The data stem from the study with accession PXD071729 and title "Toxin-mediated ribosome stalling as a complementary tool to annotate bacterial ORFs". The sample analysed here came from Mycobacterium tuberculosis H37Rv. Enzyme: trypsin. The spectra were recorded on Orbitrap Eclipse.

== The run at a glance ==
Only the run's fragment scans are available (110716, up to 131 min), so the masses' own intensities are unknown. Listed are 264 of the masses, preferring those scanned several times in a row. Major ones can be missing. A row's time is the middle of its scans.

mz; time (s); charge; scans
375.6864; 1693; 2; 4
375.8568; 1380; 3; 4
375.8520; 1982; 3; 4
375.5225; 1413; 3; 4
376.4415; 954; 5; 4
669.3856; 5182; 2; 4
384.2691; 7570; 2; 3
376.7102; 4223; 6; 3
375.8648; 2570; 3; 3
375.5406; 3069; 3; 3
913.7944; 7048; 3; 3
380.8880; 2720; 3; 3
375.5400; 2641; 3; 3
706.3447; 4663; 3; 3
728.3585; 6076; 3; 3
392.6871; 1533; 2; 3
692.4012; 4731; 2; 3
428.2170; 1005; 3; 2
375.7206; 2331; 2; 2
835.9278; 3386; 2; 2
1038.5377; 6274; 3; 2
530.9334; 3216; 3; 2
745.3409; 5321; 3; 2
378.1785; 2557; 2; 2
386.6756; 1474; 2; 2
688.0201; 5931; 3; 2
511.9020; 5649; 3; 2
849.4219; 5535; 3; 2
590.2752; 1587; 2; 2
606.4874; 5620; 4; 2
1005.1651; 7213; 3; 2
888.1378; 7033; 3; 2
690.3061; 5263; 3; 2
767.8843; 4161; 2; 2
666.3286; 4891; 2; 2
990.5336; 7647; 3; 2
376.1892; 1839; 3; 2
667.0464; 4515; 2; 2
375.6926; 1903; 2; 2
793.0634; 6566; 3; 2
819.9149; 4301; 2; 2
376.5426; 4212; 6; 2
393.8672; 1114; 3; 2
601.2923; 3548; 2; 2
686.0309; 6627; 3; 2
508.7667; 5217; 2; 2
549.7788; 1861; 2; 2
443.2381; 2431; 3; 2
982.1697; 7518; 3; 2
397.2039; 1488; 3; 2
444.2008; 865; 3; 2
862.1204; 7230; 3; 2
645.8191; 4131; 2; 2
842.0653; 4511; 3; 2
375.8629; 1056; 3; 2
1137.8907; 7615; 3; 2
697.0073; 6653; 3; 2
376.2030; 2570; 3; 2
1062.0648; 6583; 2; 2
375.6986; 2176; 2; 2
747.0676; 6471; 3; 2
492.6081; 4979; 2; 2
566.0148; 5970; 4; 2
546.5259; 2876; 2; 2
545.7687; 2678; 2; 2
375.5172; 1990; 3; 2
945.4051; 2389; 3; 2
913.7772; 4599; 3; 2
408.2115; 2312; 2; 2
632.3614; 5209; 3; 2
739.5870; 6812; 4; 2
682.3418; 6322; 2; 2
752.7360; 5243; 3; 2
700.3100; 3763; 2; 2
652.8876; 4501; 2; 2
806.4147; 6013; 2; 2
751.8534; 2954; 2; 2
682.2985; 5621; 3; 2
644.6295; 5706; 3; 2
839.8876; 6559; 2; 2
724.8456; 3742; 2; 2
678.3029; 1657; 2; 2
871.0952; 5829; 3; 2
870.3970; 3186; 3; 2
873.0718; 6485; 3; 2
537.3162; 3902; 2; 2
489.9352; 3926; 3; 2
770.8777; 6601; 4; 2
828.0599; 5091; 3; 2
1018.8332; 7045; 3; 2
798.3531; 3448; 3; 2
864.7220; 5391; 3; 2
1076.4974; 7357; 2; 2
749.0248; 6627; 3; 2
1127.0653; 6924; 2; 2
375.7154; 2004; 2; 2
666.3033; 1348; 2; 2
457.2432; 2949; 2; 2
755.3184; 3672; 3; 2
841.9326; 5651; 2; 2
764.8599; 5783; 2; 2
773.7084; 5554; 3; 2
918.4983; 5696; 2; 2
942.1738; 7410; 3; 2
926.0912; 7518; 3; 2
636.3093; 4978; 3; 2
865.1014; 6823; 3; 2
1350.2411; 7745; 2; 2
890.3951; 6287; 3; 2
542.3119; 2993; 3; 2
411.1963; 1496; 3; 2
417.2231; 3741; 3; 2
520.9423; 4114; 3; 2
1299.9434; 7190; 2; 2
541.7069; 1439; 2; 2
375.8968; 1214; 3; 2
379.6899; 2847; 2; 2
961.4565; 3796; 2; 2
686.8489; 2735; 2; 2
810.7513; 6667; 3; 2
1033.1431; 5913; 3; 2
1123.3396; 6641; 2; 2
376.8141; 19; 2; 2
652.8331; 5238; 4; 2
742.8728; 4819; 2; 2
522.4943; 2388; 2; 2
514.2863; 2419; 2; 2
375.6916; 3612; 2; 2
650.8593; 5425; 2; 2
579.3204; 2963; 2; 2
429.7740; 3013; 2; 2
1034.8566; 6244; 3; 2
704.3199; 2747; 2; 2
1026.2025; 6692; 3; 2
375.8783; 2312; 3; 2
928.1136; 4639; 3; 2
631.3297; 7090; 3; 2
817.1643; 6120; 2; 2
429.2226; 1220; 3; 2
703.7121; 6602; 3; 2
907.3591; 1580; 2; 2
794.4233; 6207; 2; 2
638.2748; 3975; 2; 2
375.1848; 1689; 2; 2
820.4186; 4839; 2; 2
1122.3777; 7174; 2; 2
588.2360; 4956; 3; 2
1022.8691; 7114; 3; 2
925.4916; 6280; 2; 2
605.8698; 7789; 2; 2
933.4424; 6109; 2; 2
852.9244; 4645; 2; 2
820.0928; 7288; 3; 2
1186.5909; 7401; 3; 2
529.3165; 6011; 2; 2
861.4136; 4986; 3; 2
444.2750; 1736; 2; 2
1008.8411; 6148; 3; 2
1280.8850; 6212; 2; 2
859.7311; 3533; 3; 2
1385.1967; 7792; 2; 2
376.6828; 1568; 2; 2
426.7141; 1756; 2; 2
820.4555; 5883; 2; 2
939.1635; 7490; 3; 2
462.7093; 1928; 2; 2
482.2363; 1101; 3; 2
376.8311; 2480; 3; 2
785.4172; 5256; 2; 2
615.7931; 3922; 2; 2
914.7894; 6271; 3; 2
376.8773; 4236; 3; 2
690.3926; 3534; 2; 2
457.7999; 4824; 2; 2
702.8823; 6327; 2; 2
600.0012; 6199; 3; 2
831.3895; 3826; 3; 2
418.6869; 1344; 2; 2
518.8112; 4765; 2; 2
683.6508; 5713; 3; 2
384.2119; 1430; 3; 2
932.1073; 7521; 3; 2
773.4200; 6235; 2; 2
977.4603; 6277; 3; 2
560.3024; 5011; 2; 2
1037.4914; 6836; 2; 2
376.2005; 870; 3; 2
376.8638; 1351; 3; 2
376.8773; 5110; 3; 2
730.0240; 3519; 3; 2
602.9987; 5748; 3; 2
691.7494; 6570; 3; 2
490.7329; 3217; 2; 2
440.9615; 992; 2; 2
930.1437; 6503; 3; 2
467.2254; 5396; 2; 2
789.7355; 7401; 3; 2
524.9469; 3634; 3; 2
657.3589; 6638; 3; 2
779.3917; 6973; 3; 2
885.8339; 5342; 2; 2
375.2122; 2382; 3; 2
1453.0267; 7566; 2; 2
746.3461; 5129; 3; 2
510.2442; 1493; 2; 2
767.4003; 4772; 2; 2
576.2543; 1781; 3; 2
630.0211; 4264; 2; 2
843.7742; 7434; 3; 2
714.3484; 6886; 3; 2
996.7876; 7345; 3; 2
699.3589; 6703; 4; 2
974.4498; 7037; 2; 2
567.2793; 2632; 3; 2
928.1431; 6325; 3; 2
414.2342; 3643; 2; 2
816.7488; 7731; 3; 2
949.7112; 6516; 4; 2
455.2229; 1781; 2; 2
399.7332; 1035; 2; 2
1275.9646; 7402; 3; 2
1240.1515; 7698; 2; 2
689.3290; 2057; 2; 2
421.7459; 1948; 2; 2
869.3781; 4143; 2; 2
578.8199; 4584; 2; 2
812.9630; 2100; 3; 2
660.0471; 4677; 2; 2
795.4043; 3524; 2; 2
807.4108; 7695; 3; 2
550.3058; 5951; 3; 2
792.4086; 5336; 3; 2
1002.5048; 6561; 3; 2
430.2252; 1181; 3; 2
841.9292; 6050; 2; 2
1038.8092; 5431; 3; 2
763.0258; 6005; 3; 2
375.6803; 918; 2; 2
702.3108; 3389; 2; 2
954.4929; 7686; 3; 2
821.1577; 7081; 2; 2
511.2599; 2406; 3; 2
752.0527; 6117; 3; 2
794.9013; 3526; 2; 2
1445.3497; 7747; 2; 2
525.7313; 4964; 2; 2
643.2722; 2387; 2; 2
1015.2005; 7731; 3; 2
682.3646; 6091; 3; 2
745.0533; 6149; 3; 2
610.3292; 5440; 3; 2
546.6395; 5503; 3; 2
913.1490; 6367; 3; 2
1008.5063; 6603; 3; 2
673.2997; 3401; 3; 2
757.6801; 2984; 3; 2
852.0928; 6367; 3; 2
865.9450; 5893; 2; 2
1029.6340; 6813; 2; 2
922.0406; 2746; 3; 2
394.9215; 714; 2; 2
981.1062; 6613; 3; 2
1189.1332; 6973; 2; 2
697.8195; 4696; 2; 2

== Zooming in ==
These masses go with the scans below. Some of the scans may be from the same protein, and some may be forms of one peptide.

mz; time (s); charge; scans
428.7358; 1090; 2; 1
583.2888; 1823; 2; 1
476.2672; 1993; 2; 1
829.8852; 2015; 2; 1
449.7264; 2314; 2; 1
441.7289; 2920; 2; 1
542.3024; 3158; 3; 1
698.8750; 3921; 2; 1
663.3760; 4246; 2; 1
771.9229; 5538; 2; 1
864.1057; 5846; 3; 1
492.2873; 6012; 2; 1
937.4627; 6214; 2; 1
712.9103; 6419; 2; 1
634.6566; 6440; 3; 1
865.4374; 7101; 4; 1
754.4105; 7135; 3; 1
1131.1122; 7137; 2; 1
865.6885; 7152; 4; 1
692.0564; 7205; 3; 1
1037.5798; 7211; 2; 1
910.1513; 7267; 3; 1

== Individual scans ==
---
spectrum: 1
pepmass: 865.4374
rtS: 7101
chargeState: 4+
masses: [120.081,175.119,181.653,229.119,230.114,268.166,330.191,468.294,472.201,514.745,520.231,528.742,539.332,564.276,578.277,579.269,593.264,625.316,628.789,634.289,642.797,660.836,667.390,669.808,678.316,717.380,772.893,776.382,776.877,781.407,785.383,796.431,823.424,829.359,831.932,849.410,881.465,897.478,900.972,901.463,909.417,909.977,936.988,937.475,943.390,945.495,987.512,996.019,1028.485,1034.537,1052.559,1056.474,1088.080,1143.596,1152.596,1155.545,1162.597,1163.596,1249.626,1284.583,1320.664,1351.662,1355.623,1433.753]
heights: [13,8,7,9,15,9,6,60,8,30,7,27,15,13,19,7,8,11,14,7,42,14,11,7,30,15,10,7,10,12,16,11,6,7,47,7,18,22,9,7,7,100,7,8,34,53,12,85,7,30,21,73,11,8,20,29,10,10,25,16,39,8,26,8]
Sequence: FDGVHSADNLVEAITAGVTQIASQHTEQAPPVR
Match probability: 0.99
Next best: nothing close
Protein: ESX-1 secretion system protein EccCb1 (eccCb1, P9WNB1)
Peak assignments: F immonium (120.081) | y1+ (175.119) | internal VE (229.119) | internal TQ (230.114) | y4+ (468.294) | b9++ (472.201) | b10-NH3++ (520.231) | b10++ (528.742) | y5+ (539.332) | b11++ (578.277) | y11++ (625.316) | b12-NH3++ (634.289) | b12++ (642.797) | y12++ (660.836) | y6+ (667.390) | b13-NH3++ (669.808) | b13++ (678.316) | y13++ (717.380) | y14-NH3++ (772.893) | b15-H2O++ (776.382) | b15-H2O++ isotope (776.877) | y14++ (781.407) | b15++ (785.383) | y7+ (796.431) | y15-NH3++ (823.424) | y15++ (831.932) | b17++ (849.410) | y16++ (881.465) | y8+ (897.478) | y17-H2O++ (900.972) | y17-NH3++ (901.463) | y17++ (909.977) | y18-NH3++ (936.988) | b9+ (943.390) | y18++ (945.495) | y19-NH3++ (987.512) | y19++ (996.019) | a10+ (1028.485) | y9+ (1034.537) | y20++ (1052.559) | b10+ (1056.474) | y21++ (1088.080) | y22-H2O++ (1143.596) | y22++ (1152.596) | b11+ (1155.545) | y10+ (1162.597) | y10+ isotope (1163.596) | y11+ (1249.626) | b12+ (1284.583) | y12+ (1320.664) | b13+ (1355.623) | y13+ (1433.753)

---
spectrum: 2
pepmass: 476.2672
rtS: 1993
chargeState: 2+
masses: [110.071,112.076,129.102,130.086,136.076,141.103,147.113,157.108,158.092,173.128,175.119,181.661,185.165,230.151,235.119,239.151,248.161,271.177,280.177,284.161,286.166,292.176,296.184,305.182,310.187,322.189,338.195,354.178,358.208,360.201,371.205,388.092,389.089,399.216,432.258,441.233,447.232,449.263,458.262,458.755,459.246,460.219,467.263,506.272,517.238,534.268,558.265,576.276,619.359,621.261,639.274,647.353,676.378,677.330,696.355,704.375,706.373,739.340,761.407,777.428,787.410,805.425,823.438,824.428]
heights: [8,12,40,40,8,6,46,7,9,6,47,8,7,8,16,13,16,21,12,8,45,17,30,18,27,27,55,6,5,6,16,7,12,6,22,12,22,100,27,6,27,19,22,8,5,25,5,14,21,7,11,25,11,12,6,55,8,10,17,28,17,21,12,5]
Sequence: VRDYLGTK
Match probability: 0.99
Next best: nothing close
Protein: ESX-1 secretion system protein EccCb1 (eccCb1, P9WNB1)
Peak assignments: y1-H2O+ (129.102) | y1-NH3+ (130.086) | Y immonium (136.076) | y1+ (147.113) | y2-H2O+ (230.151) | b2-NH3+ (239.151) | y2+ (248.161) | y3+ (305.182) | b3-NH3+ (354.178) | b3+ (371.205) | parent-H2O++ (467.263) | a4+ (506.272) | b4-NH3+ (517.238) | b4+ (534.268) | a5+ (619.359) | b5+ (647.353) | a6+ (676.378) | y6+ (696.355) | b6+ (704.375) | a7+ (777.428) | b7-H2O+ (787.410) | b7+ (805.425)
Another precursor seems to contribute: HPTTDSLTESANR/3 at m/z 476.90, with y1+ (175.119) | b2+ (235.119) | y3+ (360.201) | y4+ (447.232) | y5+ (576.276) | b6+ (639.274)

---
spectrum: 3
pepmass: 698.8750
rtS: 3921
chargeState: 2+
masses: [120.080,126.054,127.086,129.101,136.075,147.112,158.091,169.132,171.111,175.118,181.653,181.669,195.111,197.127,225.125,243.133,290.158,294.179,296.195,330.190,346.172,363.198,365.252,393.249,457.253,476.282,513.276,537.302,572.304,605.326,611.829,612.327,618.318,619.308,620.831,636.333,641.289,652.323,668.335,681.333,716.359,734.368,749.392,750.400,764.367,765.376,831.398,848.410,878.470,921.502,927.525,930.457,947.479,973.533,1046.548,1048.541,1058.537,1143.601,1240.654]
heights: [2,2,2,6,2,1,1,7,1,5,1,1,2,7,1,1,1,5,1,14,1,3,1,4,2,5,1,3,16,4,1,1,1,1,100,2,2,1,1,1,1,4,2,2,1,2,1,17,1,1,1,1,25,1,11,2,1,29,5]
Sequence: GVPPVVNEEISTR
Match probability: 0.99
Next best: nothing close
Protein: Possible N-acyl-L-amino acid amidohydrolase AmiA1 (N-acyl-L-amino acid aminohydrolase) (amiA1, L7N663)
Peak assignments: a2+ (129.101) | y1-NH3+ (158.091) | internal VP-CO (169.132) | y1+ (175.118) | internal PP (195.111) | internal VP (197.127) | internal EI-H2O (225.125) | internal EI (243.133) | internal VPP (294.179) | internal PVV (296.195) | y3-NH3+ (346.172) | y3+ (363.198) | internal VPPV (393.249) | y4+ (476.282) | y10++ (572.304) | y5+ (605.326) | y11-H2O++ (611.829) | y11-H2O++ isotope (612.327) | y11++ (620.831) | internal PPVVNE (636.333) | y6-H2O+ (716.359) | y6+ (734.368) | y7+ (848.410) | y8-NH3+ (930.457) | y8+ (947.479) | y9+ (1046.548) | y10+ (1143.601) | y11+ (1240.654)

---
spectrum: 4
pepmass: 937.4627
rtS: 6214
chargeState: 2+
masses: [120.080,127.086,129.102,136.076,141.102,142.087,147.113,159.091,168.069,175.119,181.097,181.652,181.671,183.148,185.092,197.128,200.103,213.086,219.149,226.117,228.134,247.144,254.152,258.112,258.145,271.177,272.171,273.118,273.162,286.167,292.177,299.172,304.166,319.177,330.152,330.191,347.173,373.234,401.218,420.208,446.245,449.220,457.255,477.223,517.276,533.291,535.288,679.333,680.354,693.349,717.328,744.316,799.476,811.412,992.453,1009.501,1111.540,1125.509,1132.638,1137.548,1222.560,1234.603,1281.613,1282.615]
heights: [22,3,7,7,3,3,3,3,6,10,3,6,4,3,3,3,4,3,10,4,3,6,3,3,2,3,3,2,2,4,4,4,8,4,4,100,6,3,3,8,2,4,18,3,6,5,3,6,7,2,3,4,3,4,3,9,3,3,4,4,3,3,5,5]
Sequence: FVGAAFGSGAPTMFLSGEK
Match probability: 0.99
Next best: nothing close
Protein: ESX-1 secretion system protein EccCb1 (eccCb1, P9WNB1)
Peak assignments: F immonium (120.080) | y1-H2O+ (129.102) | y1+ (147.113) | internal GAA (200.103) | a2+ (219.149) | internal GAP (226.117) | internal VGA (228.134) | b2+ (247.144) | y2-H2O+ (258.145) | internal GSGA (273.118) | internal VGAA (299.172) | b3+ (304.166) | internal GAAF (347.173) | y4+ (420.208) | b5+ (446.245) | y5+ (533.291) | y6+ (680.354) | y7+ (811.412) | y9+ (1009.501) | y11+ (1137.548) | y13+ (1281.613) | y13+ isotope (1282.615)

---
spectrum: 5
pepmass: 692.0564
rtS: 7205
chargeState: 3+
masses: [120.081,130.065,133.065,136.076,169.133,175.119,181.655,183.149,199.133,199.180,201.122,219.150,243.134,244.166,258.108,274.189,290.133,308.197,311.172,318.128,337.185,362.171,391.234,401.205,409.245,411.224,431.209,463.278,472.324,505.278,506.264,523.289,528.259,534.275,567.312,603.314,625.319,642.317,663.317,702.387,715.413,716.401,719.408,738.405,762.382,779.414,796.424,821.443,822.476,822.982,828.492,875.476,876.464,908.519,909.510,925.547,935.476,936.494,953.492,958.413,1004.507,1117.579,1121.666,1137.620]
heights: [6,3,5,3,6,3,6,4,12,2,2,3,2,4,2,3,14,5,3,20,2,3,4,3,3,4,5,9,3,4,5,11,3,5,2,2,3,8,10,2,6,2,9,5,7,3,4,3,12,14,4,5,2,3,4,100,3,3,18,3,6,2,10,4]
Sequence: MWLPPLTNPVPLNELIAR
Match probability: 0.99
Next best: nothing close
Protein: ESX-1 secretion system protein EccCb1 (eccCb1, P9WNB1)
Peak assignments: y1+ (175.119) | internal EL (243.134) | a2+ (290.133) | internal LPP (308.197) | internal NPV (311.172) | b2+ (318.128) | internal PPLT (409.245) | b3+ (431.209) | y8++ (463.278) | y4+ (472.324) | internal PPLTN (523.289) | b4+ (528.259) | internal PLNEL (567.312) | b5+ (625.319) | y6+ (715.413) | b6+ (738.405) | b7-H2O+ (821.443) | y15++ (822.476) | y15++ isotope (822.982) | y7+ (828.492) | y8-NH3+ (908.519) | y8+ (925.547) | b8-H2O+ (935.476) | b8+ (953.492) | y10+ (1121.666)

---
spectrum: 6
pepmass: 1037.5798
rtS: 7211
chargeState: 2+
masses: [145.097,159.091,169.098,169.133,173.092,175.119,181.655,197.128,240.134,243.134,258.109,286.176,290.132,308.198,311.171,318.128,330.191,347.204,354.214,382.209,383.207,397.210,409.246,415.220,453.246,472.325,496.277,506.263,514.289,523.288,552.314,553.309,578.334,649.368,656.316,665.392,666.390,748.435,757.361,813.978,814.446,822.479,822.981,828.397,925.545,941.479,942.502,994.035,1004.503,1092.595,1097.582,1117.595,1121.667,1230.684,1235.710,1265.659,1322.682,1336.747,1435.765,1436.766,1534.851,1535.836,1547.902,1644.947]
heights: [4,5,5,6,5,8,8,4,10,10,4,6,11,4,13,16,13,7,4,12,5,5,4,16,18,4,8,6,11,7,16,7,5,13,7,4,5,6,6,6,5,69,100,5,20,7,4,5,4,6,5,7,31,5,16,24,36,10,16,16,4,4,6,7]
The same neutral mass as scan 5, at another charge and at about the same time. The peaks in common include that scan's b2+, y1+, y4+, y8+, y10+ and y15++.
Sequence: MWLPPLTNPVPLNELIAR
Match probability: 0.90
Next best: nothing close
Protein: ESX-1 secretion system protein EccCb1 (eccCb1, P9WNB1)
Peak assignments: W immonium (159.091) | y1+ (175.119) | a2+ (290.132) | internal LPP (308.198) | internal NPV (311.171) | b2+ (318.128) | internal PPLT (409.246) | y4+ (472.325) | internal PPLTN (523.288) | y15++ (822.479) | y15++ isotope (822.981) | y8+ (925.545) | y10+ (1121.667) | y11+ (1235.710) | y12+ (1336.747)
Another precursor seems to contribute: TALEVLGGWPVPAAAAAVIGPAGVLATHGDTAR/3 at m/z 1037.24, with b2+ (173.092) | b3+ (286.176) | y3+ (347.204) | b4+ (415.220) | b5+ (514.289) | y7+ (757.361) | y8+ (828.397) | y9+ (941.479) | y13+ (1265.659) | y14+ (1322.682) | y15+ (1435.765)

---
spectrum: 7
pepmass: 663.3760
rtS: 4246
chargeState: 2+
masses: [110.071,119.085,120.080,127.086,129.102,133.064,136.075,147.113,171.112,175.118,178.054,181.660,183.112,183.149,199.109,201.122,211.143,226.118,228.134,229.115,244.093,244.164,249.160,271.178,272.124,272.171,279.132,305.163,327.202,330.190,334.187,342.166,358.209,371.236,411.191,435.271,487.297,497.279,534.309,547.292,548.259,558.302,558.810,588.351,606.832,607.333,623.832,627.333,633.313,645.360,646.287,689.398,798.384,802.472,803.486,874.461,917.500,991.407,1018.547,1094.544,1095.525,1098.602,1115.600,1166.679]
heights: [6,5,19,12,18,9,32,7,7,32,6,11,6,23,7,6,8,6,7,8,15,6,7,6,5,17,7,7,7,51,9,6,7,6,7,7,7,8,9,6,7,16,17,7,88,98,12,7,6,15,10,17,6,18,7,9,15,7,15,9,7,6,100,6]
Sequence: LPPTDLTTAQLR
Match probability: 0.99
Next best: nothing close
Protein: ESX-1 secretion system protein EccCb1 (eccCb1, P9WNB1)
Peak assignments: y1+ (175.118) | a2+ (183.149) | b2+ (211.143) | y2-NH3+ (271.178) | y4+ (487.297) | y10++ (558.302) | y5+ (588.351) | y11++ (606.832) | y11++ isotope (607.333) | y6+ (689.398) | y7+ (802.472) | y8+ (917.500) | y9+ (1018.547) | y10+ (1115.600)

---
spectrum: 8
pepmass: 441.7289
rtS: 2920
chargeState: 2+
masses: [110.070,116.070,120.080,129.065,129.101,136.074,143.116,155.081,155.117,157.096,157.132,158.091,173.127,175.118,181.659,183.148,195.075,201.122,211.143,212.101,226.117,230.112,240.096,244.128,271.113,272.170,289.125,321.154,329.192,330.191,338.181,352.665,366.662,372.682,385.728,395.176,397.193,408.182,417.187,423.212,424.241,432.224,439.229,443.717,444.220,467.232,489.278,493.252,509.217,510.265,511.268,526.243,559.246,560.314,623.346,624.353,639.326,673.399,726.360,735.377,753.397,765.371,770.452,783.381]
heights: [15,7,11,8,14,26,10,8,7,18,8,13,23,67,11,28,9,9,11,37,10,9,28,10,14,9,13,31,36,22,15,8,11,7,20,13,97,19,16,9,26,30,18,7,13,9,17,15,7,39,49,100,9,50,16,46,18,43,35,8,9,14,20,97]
Sequence: VGSIGMYR
Match probability: 0.99
Next best: nothing close
Protein: ESX-1 secretion system protein EccCb1 (eccCb1, P9WNB1)
Peak assignments: a2+ (129.101) | Y immonium (136.074) | b2+ (157.096) | y1-NH3+ (158.091) | y1+ (175.118) | b3-H2O+ (226.117) | b3+ (244.128) | y2-NH3+ (321.154) | y2+ (338.181) | y4-NH3+ (509.217) | y4+ (526.243) | y5+ (639.326) | y6+ (726.360) | y7-H2O+ (765.371) | y7+ (783.381)

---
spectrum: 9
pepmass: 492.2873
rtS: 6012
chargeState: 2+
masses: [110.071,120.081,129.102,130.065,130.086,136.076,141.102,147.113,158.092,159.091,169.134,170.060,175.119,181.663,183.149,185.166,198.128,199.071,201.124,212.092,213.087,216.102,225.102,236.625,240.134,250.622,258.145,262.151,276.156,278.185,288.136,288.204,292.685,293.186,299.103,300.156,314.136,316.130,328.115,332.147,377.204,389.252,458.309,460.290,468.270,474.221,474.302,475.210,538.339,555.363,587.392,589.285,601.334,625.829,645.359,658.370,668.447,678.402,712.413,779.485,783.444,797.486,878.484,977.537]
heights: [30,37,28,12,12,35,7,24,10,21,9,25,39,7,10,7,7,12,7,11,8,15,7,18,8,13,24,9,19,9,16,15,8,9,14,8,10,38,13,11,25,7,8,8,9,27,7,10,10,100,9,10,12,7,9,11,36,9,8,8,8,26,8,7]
Sequence: WEIPIGLR
Match probability: 0.99
Next best: nothing close
Protein: ESX-1 secretion system protein EccCb1 (eccCb1, P9WNB1)
Peak assignments: y1-NH3+ (158.092) | W immonium (159.091) | y1+ (175.119) | y5++ (278.185) | a2+ (288.136) | y2+ (288.204) | b2+ (316.130) | y4+ (458.309) | y5-NH3+ (538.339) | y5+ (555.363) | y6+ (668.447) | y7-H2O+ (779.485) | y7+ (797.486)

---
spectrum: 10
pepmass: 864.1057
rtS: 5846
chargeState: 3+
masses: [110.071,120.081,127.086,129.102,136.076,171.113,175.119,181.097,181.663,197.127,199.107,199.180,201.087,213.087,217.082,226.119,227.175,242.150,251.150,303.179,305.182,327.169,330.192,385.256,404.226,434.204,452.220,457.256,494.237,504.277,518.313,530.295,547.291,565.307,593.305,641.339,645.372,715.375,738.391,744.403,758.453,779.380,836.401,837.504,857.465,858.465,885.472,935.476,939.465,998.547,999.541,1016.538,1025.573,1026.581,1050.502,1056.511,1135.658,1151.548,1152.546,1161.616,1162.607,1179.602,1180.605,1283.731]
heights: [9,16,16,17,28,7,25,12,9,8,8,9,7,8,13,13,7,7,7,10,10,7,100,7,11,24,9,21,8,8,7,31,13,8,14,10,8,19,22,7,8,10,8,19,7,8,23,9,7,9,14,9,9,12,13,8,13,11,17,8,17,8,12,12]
Sequence: HLQDVWGVDVSGAGGNIGIGGAPQTGK
Match probability: 0.90
Next best: nothing close
Protein: ESX-1 secretion system protein EccCb1 (eccCb1, P9WNB1)
Peak assignments: H immonium (110.071) | y1-H2O+ (129.102) | internal GAP (226.119) | b2+ (251.150) | y3+ (305.182) | internal PQT (327.169) | b4+ (494.237) | y5+ (530.295) | a5+ (565.307) | b5+ (593.305) | y8+ (715.375) | b6+ (779.380) | b7+ (836.401) | y10+ (885.472) | b8+ (935.476) | b9+ (1050.502)

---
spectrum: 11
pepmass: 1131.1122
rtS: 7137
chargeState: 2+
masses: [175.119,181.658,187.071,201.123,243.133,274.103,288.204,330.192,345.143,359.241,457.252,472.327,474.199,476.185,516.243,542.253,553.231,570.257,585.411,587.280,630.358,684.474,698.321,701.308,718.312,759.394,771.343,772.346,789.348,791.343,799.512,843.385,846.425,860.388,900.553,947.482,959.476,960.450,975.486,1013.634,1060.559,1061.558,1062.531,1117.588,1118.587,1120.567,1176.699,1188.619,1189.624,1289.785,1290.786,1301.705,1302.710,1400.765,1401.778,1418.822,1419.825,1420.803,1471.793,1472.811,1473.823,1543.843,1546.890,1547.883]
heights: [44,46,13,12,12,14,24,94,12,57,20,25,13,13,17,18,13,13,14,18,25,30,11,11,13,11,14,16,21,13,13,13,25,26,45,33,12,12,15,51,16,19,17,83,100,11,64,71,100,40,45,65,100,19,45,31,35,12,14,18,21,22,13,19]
Sequence: LSSNNAQQELYLTDVIAILR
Match probability: 0.98
Next best: nothing close
Protein: Bifunctional protein GlmU (glmU, P9WMN3)
Peak assignments: y1+ (175.119) | b2+ (201.123) | y2+ (288.204) | y4+ (472.327) | b5+ (516.243) | b6-NH3+ (570.257) | y5+ (585.411) | b6+ (587.280) | y6+ (684.474) | b7-NH3+ (698.321) | y7+ (799.512) | b8+ (843.385) | y8+ (900.553) | y9+ (1013.634) | y10+ (1176.699) | y11+ (1289.785) | y11+ isotope (1290.786) | y12+ (1418.822) | y12+ isotope (1419.825) | y13+ (1546.890) | y13+ isotope (1547.883)
Another precursor seems to contribute: ASGEMLEAAVIAGLTSEGVDALR/2 at m/z 1130.57, with b4+ (345.143) | y3+ (359.241) | b5+ (476.185) | y6+ (630.358) | b7+ (718.312) | b8+ (789.348) | b9+ (860.388) | y9+ (947.482) | y10+ (1060.559) | y11+ (1117.588) | y12+ (1188.619) | y13+ (1301.705)

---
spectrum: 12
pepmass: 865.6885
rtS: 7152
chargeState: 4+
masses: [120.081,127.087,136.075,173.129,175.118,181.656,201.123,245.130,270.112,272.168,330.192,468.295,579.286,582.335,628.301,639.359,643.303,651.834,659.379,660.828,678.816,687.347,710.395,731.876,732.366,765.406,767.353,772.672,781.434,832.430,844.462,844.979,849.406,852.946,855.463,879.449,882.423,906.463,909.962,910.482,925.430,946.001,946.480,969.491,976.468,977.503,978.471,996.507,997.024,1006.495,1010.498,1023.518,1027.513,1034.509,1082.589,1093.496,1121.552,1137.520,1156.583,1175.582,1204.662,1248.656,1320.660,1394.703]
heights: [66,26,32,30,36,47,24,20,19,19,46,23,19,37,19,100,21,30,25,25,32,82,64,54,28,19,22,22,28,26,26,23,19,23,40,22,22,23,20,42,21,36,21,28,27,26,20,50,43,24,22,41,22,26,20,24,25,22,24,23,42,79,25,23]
Relative to scan 1, the neutral mass is about 1.00 Da heavier. Shared peaks include that scan's b17++, y1+, y4+, y12+ and y12++. Moved by the same mass, divided by the ion's charge: scan 1's y15++ to 832.430, y17++ to 910.482, y18++ to 946.001, y19++ to 996.507.
Sequence: FDGVHSADNLVEAITAGVTQ[+0.9840]IASQHTEQAPPVR
Match probability: 0.60
Next best: FDGVHSADNLVEAITAGVTQIASQHTEQAPPVR via the M+1 peak (prob. 0.15); other (prob. 0.25)
The 1 Da shift has two readings: isotope or deamidation.
Protein: ESX-1 secretion system protein EccCb1 (eccCb1, P9WNB1), if the peptide is right
Peak assignments, taking the likeliest candidate: F immonium (120.081) | y1+ (175.118) | y4+ (468.295) | y12-H2O++ (651.834) | y12++ (660.828) | y15++ (832.430) | b17++ (849.406) | y17++ (910.482) | y18++ (946.001) | y19++ (996.507) | b11-H2O+ (1137.520) | y12+ (1320.660)

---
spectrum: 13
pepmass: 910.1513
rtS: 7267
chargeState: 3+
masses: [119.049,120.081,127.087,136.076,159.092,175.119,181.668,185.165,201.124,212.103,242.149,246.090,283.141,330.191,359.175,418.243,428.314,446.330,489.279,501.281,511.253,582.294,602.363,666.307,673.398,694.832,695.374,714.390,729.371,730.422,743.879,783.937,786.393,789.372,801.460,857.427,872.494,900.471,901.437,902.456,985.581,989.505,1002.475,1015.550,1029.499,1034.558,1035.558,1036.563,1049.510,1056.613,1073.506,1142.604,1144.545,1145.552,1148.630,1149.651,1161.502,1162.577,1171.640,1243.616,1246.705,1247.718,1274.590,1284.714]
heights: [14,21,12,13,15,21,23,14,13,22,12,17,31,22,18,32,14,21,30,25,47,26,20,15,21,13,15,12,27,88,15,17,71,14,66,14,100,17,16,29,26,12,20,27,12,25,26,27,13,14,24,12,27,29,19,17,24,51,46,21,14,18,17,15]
Sequence: LIFQAAEELM[+15.9949]PGGAIDAIAAGALAGVSR
Match probability: 0.99
Next best: nothing close
Protein: Possible N-acyl-L-amino acid amidohydrolase AmiA1 (N-acyl-L-amino acid aminohydrolase) (amiA1, L7N663)
Peak assignments: F immonium (120.081) | y1+ (175.119) | internal PGG (212.103) | internal GAI (242.149) | internal PGGA (283.141) | y4+ (418.243) | y5+ (489.279) | internal PGGAID (511.253) | y6+ (602.363) | y7+ (673.398) | y8+ (730.422) | y18++ (783.937) | y9+ (801.460) | y10+ (872.494) | b8+ (902.456) | y11+ (985.581) | b9+ (1015.550) | y12+ (1056.613) | b10-NH3+ (1145.552) | b10+ (1162.577) | y13+ (1171.640) | y14+ (1284.714)

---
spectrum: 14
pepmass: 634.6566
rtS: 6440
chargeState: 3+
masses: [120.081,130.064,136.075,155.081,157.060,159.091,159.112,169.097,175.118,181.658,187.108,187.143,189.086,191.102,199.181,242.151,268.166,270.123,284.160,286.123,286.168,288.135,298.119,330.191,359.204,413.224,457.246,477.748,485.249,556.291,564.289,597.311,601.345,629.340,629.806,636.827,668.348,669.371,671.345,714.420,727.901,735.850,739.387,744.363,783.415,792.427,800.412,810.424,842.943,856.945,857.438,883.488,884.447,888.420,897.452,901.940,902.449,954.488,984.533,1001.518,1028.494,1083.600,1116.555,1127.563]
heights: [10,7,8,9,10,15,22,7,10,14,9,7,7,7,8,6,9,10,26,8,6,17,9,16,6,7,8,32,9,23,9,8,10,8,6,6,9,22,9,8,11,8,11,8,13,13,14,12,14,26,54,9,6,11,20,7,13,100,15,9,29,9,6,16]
Sequence: STLLQTMVMSAAATHSPR
Match probability: 0.99
Next best: nothing close
Protein: ESX-1 secretion system protein EccCb1 (eccCb1, P9WNB1)
Peak assignments: y1+ (175.118) | b2+ (189.086) | b3-H2O+ (284.160) | y3+ (359.204) | y11++ (564.289) | y5+ (597.311) | y12++ (629.806) | y6+ (668.348) | y14-NH3++ (735.850) | y7+ (739.387) | y14++ (744.363) | y8+ (810.424) | y16++ (857.438) | y9+ (897.452) | y10+ (1028.494) | y11+ (1127.563)
Another precursor seems to contribute: EWPGMLAFYR/2 at m/z 635.31, with y3+ (485.249) | y4+ (556.291) | y5+ (669.371) | y6+ (800.412) | y8+ (954.488)

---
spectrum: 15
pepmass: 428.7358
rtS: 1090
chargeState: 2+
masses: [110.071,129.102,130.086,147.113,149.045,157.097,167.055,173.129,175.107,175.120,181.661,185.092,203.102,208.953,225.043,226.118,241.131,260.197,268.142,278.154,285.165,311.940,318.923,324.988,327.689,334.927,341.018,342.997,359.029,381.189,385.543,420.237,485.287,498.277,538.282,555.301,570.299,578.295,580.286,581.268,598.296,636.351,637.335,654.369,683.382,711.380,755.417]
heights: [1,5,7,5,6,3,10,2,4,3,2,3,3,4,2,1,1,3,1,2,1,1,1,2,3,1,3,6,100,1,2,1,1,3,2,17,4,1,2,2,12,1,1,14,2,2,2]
Sequence: TTVGSHVR
Match probability: 0.99
Next best: nothing close
Protein: Bifunctional protein GlmU (glmU, P9WMN3)
Peak assignments: H immonium (110.071) | a2+ (175.107) | y1+ (175.120) | b2-H2O+ (185.092) | b2+ (203.102) | y4-NH3++ (241.131) | y5++ (278.154) | y6++ (327.689) | internal VGSH (381.189) | y4+ (498.277) | y5+ (555.301) | y6+ (654.369) | y7+ (755.417)

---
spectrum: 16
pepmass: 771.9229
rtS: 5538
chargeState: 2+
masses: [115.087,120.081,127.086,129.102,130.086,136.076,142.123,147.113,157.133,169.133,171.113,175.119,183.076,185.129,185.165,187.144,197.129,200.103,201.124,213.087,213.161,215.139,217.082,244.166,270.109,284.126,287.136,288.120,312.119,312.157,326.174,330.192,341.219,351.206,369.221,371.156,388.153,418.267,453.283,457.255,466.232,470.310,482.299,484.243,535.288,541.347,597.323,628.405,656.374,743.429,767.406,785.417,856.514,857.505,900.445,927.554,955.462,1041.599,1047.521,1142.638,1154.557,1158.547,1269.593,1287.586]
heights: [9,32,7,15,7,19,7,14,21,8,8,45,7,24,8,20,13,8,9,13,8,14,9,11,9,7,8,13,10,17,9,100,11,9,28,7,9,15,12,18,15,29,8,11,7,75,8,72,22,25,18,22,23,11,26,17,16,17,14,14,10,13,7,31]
Sequence: ITDATNAIDPLSAIK
Match probability: 0.99
Next best: nothing close
Protein: OXPP cycle protein OpcA (opcA, O06813)
Peak assignments: y1-H2O+ (129.102) | y1-NH3+ (130.086) | y1+ (147.113) | a2+ (187.144) | b2-H2O+ (197.129) | b2+ (215.139) | internal TDA-H2O (270.109) | internal ATN (287.136) | internal TDA (288.120) | b3-H2O+ (312.157) | internal IDP (326.174) | y4+ (418.267) | internal PLSAI (482.299) | b5-H2O+ (484.243) | y6+ (628.405) | y7+ (743.429) | y8+ (856.514) | y9+ (927.554) | y10+ (1041.599) | y11+ (1142.638)

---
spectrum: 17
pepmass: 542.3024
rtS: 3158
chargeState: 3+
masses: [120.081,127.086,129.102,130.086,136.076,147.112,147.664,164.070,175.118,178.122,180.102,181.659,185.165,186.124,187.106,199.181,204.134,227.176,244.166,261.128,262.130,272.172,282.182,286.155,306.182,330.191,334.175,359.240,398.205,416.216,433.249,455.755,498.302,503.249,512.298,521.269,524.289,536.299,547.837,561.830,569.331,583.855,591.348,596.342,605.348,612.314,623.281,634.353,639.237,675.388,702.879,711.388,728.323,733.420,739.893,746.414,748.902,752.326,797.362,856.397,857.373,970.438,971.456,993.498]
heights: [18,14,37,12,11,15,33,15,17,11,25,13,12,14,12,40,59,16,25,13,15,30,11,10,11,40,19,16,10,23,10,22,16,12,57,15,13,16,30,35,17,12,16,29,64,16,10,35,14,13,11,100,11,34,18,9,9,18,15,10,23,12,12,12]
Sequence: RRPPGQAFLVSPDGK
Match probability: 0.90
Next best: nothing close
Protein: ESX-1 secretion system protein EccCb1 (eccCb1, P9WNB1)
Peak assignments: F immonium (120.081) | y1-H2O+ (129.102) | y1-NH3+ (130.086) | y1+ (147.112) | y2-H2O+ (186.124) | y2-NH3+ (187.106) | y2+ (204.134) | y4-H2O+ (398.205) | y4+ (416.216) | b8++ (455.755) | y5+ (503.249) | b9++ (512.298) | parent-H2O+++ (536.299) | b10++ (561.830) | b11-H2O++ (596.342) | b11++ (605.348) | b13-NH3++ (702.879) | b13++ (711.388) | b14++ (739.893) | b7-NH3+ (746.414)

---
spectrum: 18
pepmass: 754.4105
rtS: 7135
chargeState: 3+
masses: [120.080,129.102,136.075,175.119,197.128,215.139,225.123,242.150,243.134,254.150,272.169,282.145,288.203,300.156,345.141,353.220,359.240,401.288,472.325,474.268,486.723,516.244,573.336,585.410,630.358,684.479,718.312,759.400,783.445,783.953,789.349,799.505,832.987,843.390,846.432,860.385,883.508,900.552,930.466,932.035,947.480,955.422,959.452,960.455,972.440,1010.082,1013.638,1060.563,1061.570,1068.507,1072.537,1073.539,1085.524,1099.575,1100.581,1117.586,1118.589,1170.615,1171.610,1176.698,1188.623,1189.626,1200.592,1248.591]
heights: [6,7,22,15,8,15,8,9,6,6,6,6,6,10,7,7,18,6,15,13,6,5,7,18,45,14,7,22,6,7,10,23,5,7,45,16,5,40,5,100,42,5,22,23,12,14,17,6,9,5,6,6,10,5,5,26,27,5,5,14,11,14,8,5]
Same neutral mass as scan 11, at another charge and at about the same time. The peaks in common include scan 11's y2+, y4+, y5+, y6+, y7+, y8+, y9+ and y10+.
Sequence: LSSNNAQQELYLTDVIAILR
Match probability: 0.99
Next best: nothing close
Protein: Bifunctional protein GlmU (glmU, P9WMN3)
Peak assignments: Y immonium (136.075) | y1+ (175.119) | y2+ (288.203) | y3+ (401.288) | y4+ (472.325) | b5+ (516.244) | y5+ (585.410) | y6+ (684.479) | y7+ (799.505) | b8+ (843.390) | y8+ (900.552) | b9-NH3+ (955.422) | b9+ (972.440) | y9+ (1013.638) | b10-NH3+ (1068.507) | b10+ (1085.524) | y10+ (1176.698) | b11+ (1248.591)
Another precursor seems to contribute: ASGEMLEAAVIAGLTSEGVDALR/3 at m/z 754.05, with b4+ (345.141) | y3+ (359.240) | y4+ (474.268) | y5+ (573.336) | y6+ (630.358) | b7+ (718.312) | y7+ (759.400) | b8+ (789.349) | y8+ (846.432) | b9+ (860.385) | y9+ (947.480) | b10+ (959.452) | y10+ (1060.563) | b11+ (1072.537) | y11+ (1117.586) | y12+ (1188.623) | b13+ (1200.592)

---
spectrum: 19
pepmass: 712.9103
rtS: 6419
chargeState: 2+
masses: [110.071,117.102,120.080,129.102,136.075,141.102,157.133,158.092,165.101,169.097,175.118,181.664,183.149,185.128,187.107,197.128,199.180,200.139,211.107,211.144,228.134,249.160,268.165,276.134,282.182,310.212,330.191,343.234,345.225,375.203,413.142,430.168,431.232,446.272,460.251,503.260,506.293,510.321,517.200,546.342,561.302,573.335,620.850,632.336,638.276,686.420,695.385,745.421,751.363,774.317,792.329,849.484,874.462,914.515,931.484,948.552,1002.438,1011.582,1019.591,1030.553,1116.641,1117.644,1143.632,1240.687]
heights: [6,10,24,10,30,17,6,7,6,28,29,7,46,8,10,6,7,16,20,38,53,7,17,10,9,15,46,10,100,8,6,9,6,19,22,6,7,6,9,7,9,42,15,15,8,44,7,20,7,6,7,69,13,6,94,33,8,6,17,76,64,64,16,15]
Sequence: IAPLVGELADTLGR
Match probability: 0.99
Next best: nothing close
Protein: Bifunctional protein GlmU (glmU, P9WMN3)
Peak assignments: a2+ (157.133) | y1-NH3+ (158.092) | y1+ (175.118) | b2+ (185.128) | b3+ (282.182) | internal PLV (310.212) | y3+ (345.225) | y4+ (446.272) | y5+ (561.302) | y12++ (620.850) | y6+ (632.336) | y7+ (745.421) | y8+ (874.462) | y9+ (931.484) | y10+ (1030.553) | y11+ (1143.632) | y12+ (1240.687)
Another precursor seems to contribute: VQFQSGGNNSPAVYLLDGLR/3 at m/z 712.37, with b2+ (228.134) | b3+ (375.203) | y4+ (460.251) | b4+ (503.260) | y5+ (573.335) | y6+ (686.420) | y7+ (849.484) | y8+ (948.552) | y9+ (1019.591) | y10+ (1116.641)

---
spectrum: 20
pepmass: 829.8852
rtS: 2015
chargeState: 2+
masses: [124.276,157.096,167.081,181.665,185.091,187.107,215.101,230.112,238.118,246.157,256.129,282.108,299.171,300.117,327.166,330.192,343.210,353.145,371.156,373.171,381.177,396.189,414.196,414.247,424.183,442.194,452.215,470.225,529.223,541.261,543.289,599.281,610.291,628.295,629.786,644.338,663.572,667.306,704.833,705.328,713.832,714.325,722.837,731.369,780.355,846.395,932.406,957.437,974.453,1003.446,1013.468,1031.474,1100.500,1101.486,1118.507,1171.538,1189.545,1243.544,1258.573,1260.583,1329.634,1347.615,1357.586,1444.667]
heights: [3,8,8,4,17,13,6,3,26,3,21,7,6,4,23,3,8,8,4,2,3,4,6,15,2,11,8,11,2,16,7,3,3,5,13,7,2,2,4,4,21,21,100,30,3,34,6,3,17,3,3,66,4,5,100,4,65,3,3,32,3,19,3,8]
Sequence: VDPSAASGQDSTEARPA
Match probability: 0.99
Next best: nothing close
Protein: Sec-independent protein translocase protein TatA (tatA, P9WGA1)
Peak assignments: internal PS-CO (157.096) | internal PS-H2O (167.081) | internal PS (185.091) | y2+ (187.107) | b2+ (215.101) | internal SAA (230.112) | internal PSA-H2O (238.118) | internal PSA (256.129) | internal DPS-H2O (282.108) | internal DPS (300.117) | internal PSAA (327.166) | y3+ (343.210) | internal DPSA (371.156) | b4-H2O+ (381.177) | internal PSAAS (414.196) | y4+ (414.247) | b5-H2O+ (452.215) | b5+ (470.225) | b6+ (541.261) | y5+ (543.289) | b7+ (628.295) | y6+ (644.338) | b8-H2O+ (667.306) | y15-H2O++ (713.832) | y15-NH3++ (714.325) | y15++ (722.837) | y7+ (731.369) | y16++ (780.355) | y8+ (846.395) | y9-NH3+ (957.437) | y9+ (974.453) | y10-H2O+ (1013.468) | y10+ (1031.474) | y11-H2O+ (1100.500) | y11-NH3+ (1101.486) | y11+ (1118.507) | y12-H2O+ (1171.538) | y12+ (1189.545) | y13-NH3+ (1243.544) | y13+ (1260.583) | y14+ (1347.615) | y15+ (1444.667)

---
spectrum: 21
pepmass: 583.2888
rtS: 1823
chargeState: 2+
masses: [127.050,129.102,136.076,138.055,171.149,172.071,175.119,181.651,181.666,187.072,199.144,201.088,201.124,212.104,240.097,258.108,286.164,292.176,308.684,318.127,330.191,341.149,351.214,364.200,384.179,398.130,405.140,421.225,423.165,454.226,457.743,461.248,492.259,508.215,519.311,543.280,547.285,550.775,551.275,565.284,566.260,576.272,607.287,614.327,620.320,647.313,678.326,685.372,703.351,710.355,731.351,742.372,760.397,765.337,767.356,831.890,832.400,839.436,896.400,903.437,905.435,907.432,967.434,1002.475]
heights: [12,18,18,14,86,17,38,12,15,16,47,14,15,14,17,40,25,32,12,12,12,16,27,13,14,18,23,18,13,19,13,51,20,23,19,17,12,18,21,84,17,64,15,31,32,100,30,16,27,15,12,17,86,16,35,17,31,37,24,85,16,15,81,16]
Sequence: VVAEM[+15.9949]QAVM[+15.9949]R
Match probability: 0.99
Next best: nothing close
Protein: ESX-1 secretion system protein EccCb1 (eccCb1, P9WNB1)
Peak assignments: a2+ (171.149) | y1+ (175.119) | b2+ (199.144) | y6++ (384.179) | y3+ (421.225) | y4+ (492.259) | y5+ (620.320) | y6-CH4SO+ (703.351) | y6+ (767.356) | y7-CH4SO+ (832.400) | y7+ (896.400) | y8-CH4SO+ (903.437) | y8+ (967.434)

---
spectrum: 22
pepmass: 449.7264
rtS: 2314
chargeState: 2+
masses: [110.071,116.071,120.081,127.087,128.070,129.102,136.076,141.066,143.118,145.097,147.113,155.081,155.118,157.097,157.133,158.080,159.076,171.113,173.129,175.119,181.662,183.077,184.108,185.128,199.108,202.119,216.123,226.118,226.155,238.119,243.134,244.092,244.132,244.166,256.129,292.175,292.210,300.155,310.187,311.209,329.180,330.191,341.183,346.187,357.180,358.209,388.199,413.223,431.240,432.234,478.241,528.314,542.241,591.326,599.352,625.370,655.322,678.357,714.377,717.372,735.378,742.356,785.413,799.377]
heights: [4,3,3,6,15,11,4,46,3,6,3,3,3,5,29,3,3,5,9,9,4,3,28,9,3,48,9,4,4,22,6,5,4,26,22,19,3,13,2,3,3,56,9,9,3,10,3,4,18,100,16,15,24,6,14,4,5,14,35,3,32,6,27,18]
Compared with scan 8, the neutral mass is about 16.00 Da heavier. Shared peaks include that scan's b2+, b3+ and y1+. Moved by the same mass: scan 8's y4+ to 542.241, y5+ to 655.322, y6+ to 742.356, y7+ to 799.377.
Sequence: VGSIGM[+15.9949]YR
Match probability: 0.90
Next best: nothing close
Protein: ESX-1 secretion system protein EccCb1 (eccCb1, P9WNB1)
Peak assignments: a2+ (129.102) | Y immonium (136.076) | b2+ (157.097) | y1+ (175.119) | b3-H2O+ (226.118) | b3+ (244.132) | y4-CH4SO+ (478.241) | y4+ (542.241) | y5-CH4SO+ (591.326) | y5+ (655.322) | y6-CH4SO+ (678.357) | y7-CH4SO+ (735.378) | y6+ (742.356) | y7+ (799.377)
Another precursor seems to contribute: LADAGLNPK/2 at m/z 449.75, with y1+ (147.113) | b2+ (185.128) | y2+ (244.166) | b3+ (300.155) | y3+ (358.209) | y5+ (528.314) | y6+ (599.352) | y7+ (714.377) | y8+ (785.413)

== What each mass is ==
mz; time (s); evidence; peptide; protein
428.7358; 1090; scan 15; TTVGSHVR; glmU
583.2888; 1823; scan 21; VVAEM[+15.9949]QAVM[+15.9949]R; eccCb1
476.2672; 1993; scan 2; VRDYLGTK; eccCb1
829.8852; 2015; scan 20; VDPSAASGQDSTEARPA; tatA
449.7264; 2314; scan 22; VGSIGM[+15.9949]YR; eccCb1
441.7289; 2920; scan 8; VGSIGMYR; eccCb1
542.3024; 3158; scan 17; RRPPGQAFLVSPDGK; eccCb1
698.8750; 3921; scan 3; GVPPVVNEEISTR; amiA1
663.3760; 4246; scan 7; LPPTDLTTAQLR; eccCb1
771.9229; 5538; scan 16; ITDATNAIDPLSAIK; opcA
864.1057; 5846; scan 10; HLQDVWGVDVSGAGGNIGIGGAPQTGK; eccCb1
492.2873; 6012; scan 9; WEIPIGLR; eccCb1
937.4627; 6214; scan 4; FVGAAFGSGAPTMFLSGEK; eccCb1
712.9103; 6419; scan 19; IAPLVGELADTLGR; glmU
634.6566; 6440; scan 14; STLLQTMVMSAAATHSPR; eccCb1
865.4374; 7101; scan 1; FDGVHSADNLVEAITAGVTQIASQHTEQAPPVR; eccCb1
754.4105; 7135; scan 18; LSSNNAQQELYLTDVIAILR; glmU
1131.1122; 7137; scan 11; LSSNNAQQELYLTDVIAILR; glmU
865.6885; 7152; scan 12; FDGVHSADNLVEAITAGVTQ[+0.9840]IASQHTEQAPPVR (uncertain); eccCb1, if the peptide is right
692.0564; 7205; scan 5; MWLPPLTNPVPLNELIAR; eccCb1
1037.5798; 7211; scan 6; MWLPPLTNPVPLNELIAR; eccCb1
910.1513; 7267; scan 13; LIFQAAEELM[+15.9949]PGGAIDAIAAGALAGVSR; amiA1

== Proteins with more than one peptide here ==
- Scans 1, 2, 4, 5, 6, 7, 8, 9, 10, 14, 17, 21 and 22: 11 peptides of ESX-1 secretion system protein EccCb1 (eccCb1, P9WNB1). These scans cover residues 28-45, 64-108, 146-155, 166-173, 240-247, 290-322, 348-355, 450-461, 525-543 and 555-569 of its 591 residues. Scan 12 may belong here too.
- Scans 3 and 13: 2 peptides of Possible N-acyl-L-amino acid amidohydrolase AmiA1 (N-acyl-L-amino acid aminohydrolase) (amiA1, L7N663). These scans cover residues 132-159 and 296-308 of its 389 residues.
- Scans 11, 15, 18 and 19: 3 peptides of Bifunctional protein GlmU (glmU, P9WMN3). These scans cover residues 63-76, 199-218 and 406-413 of its 495 residues.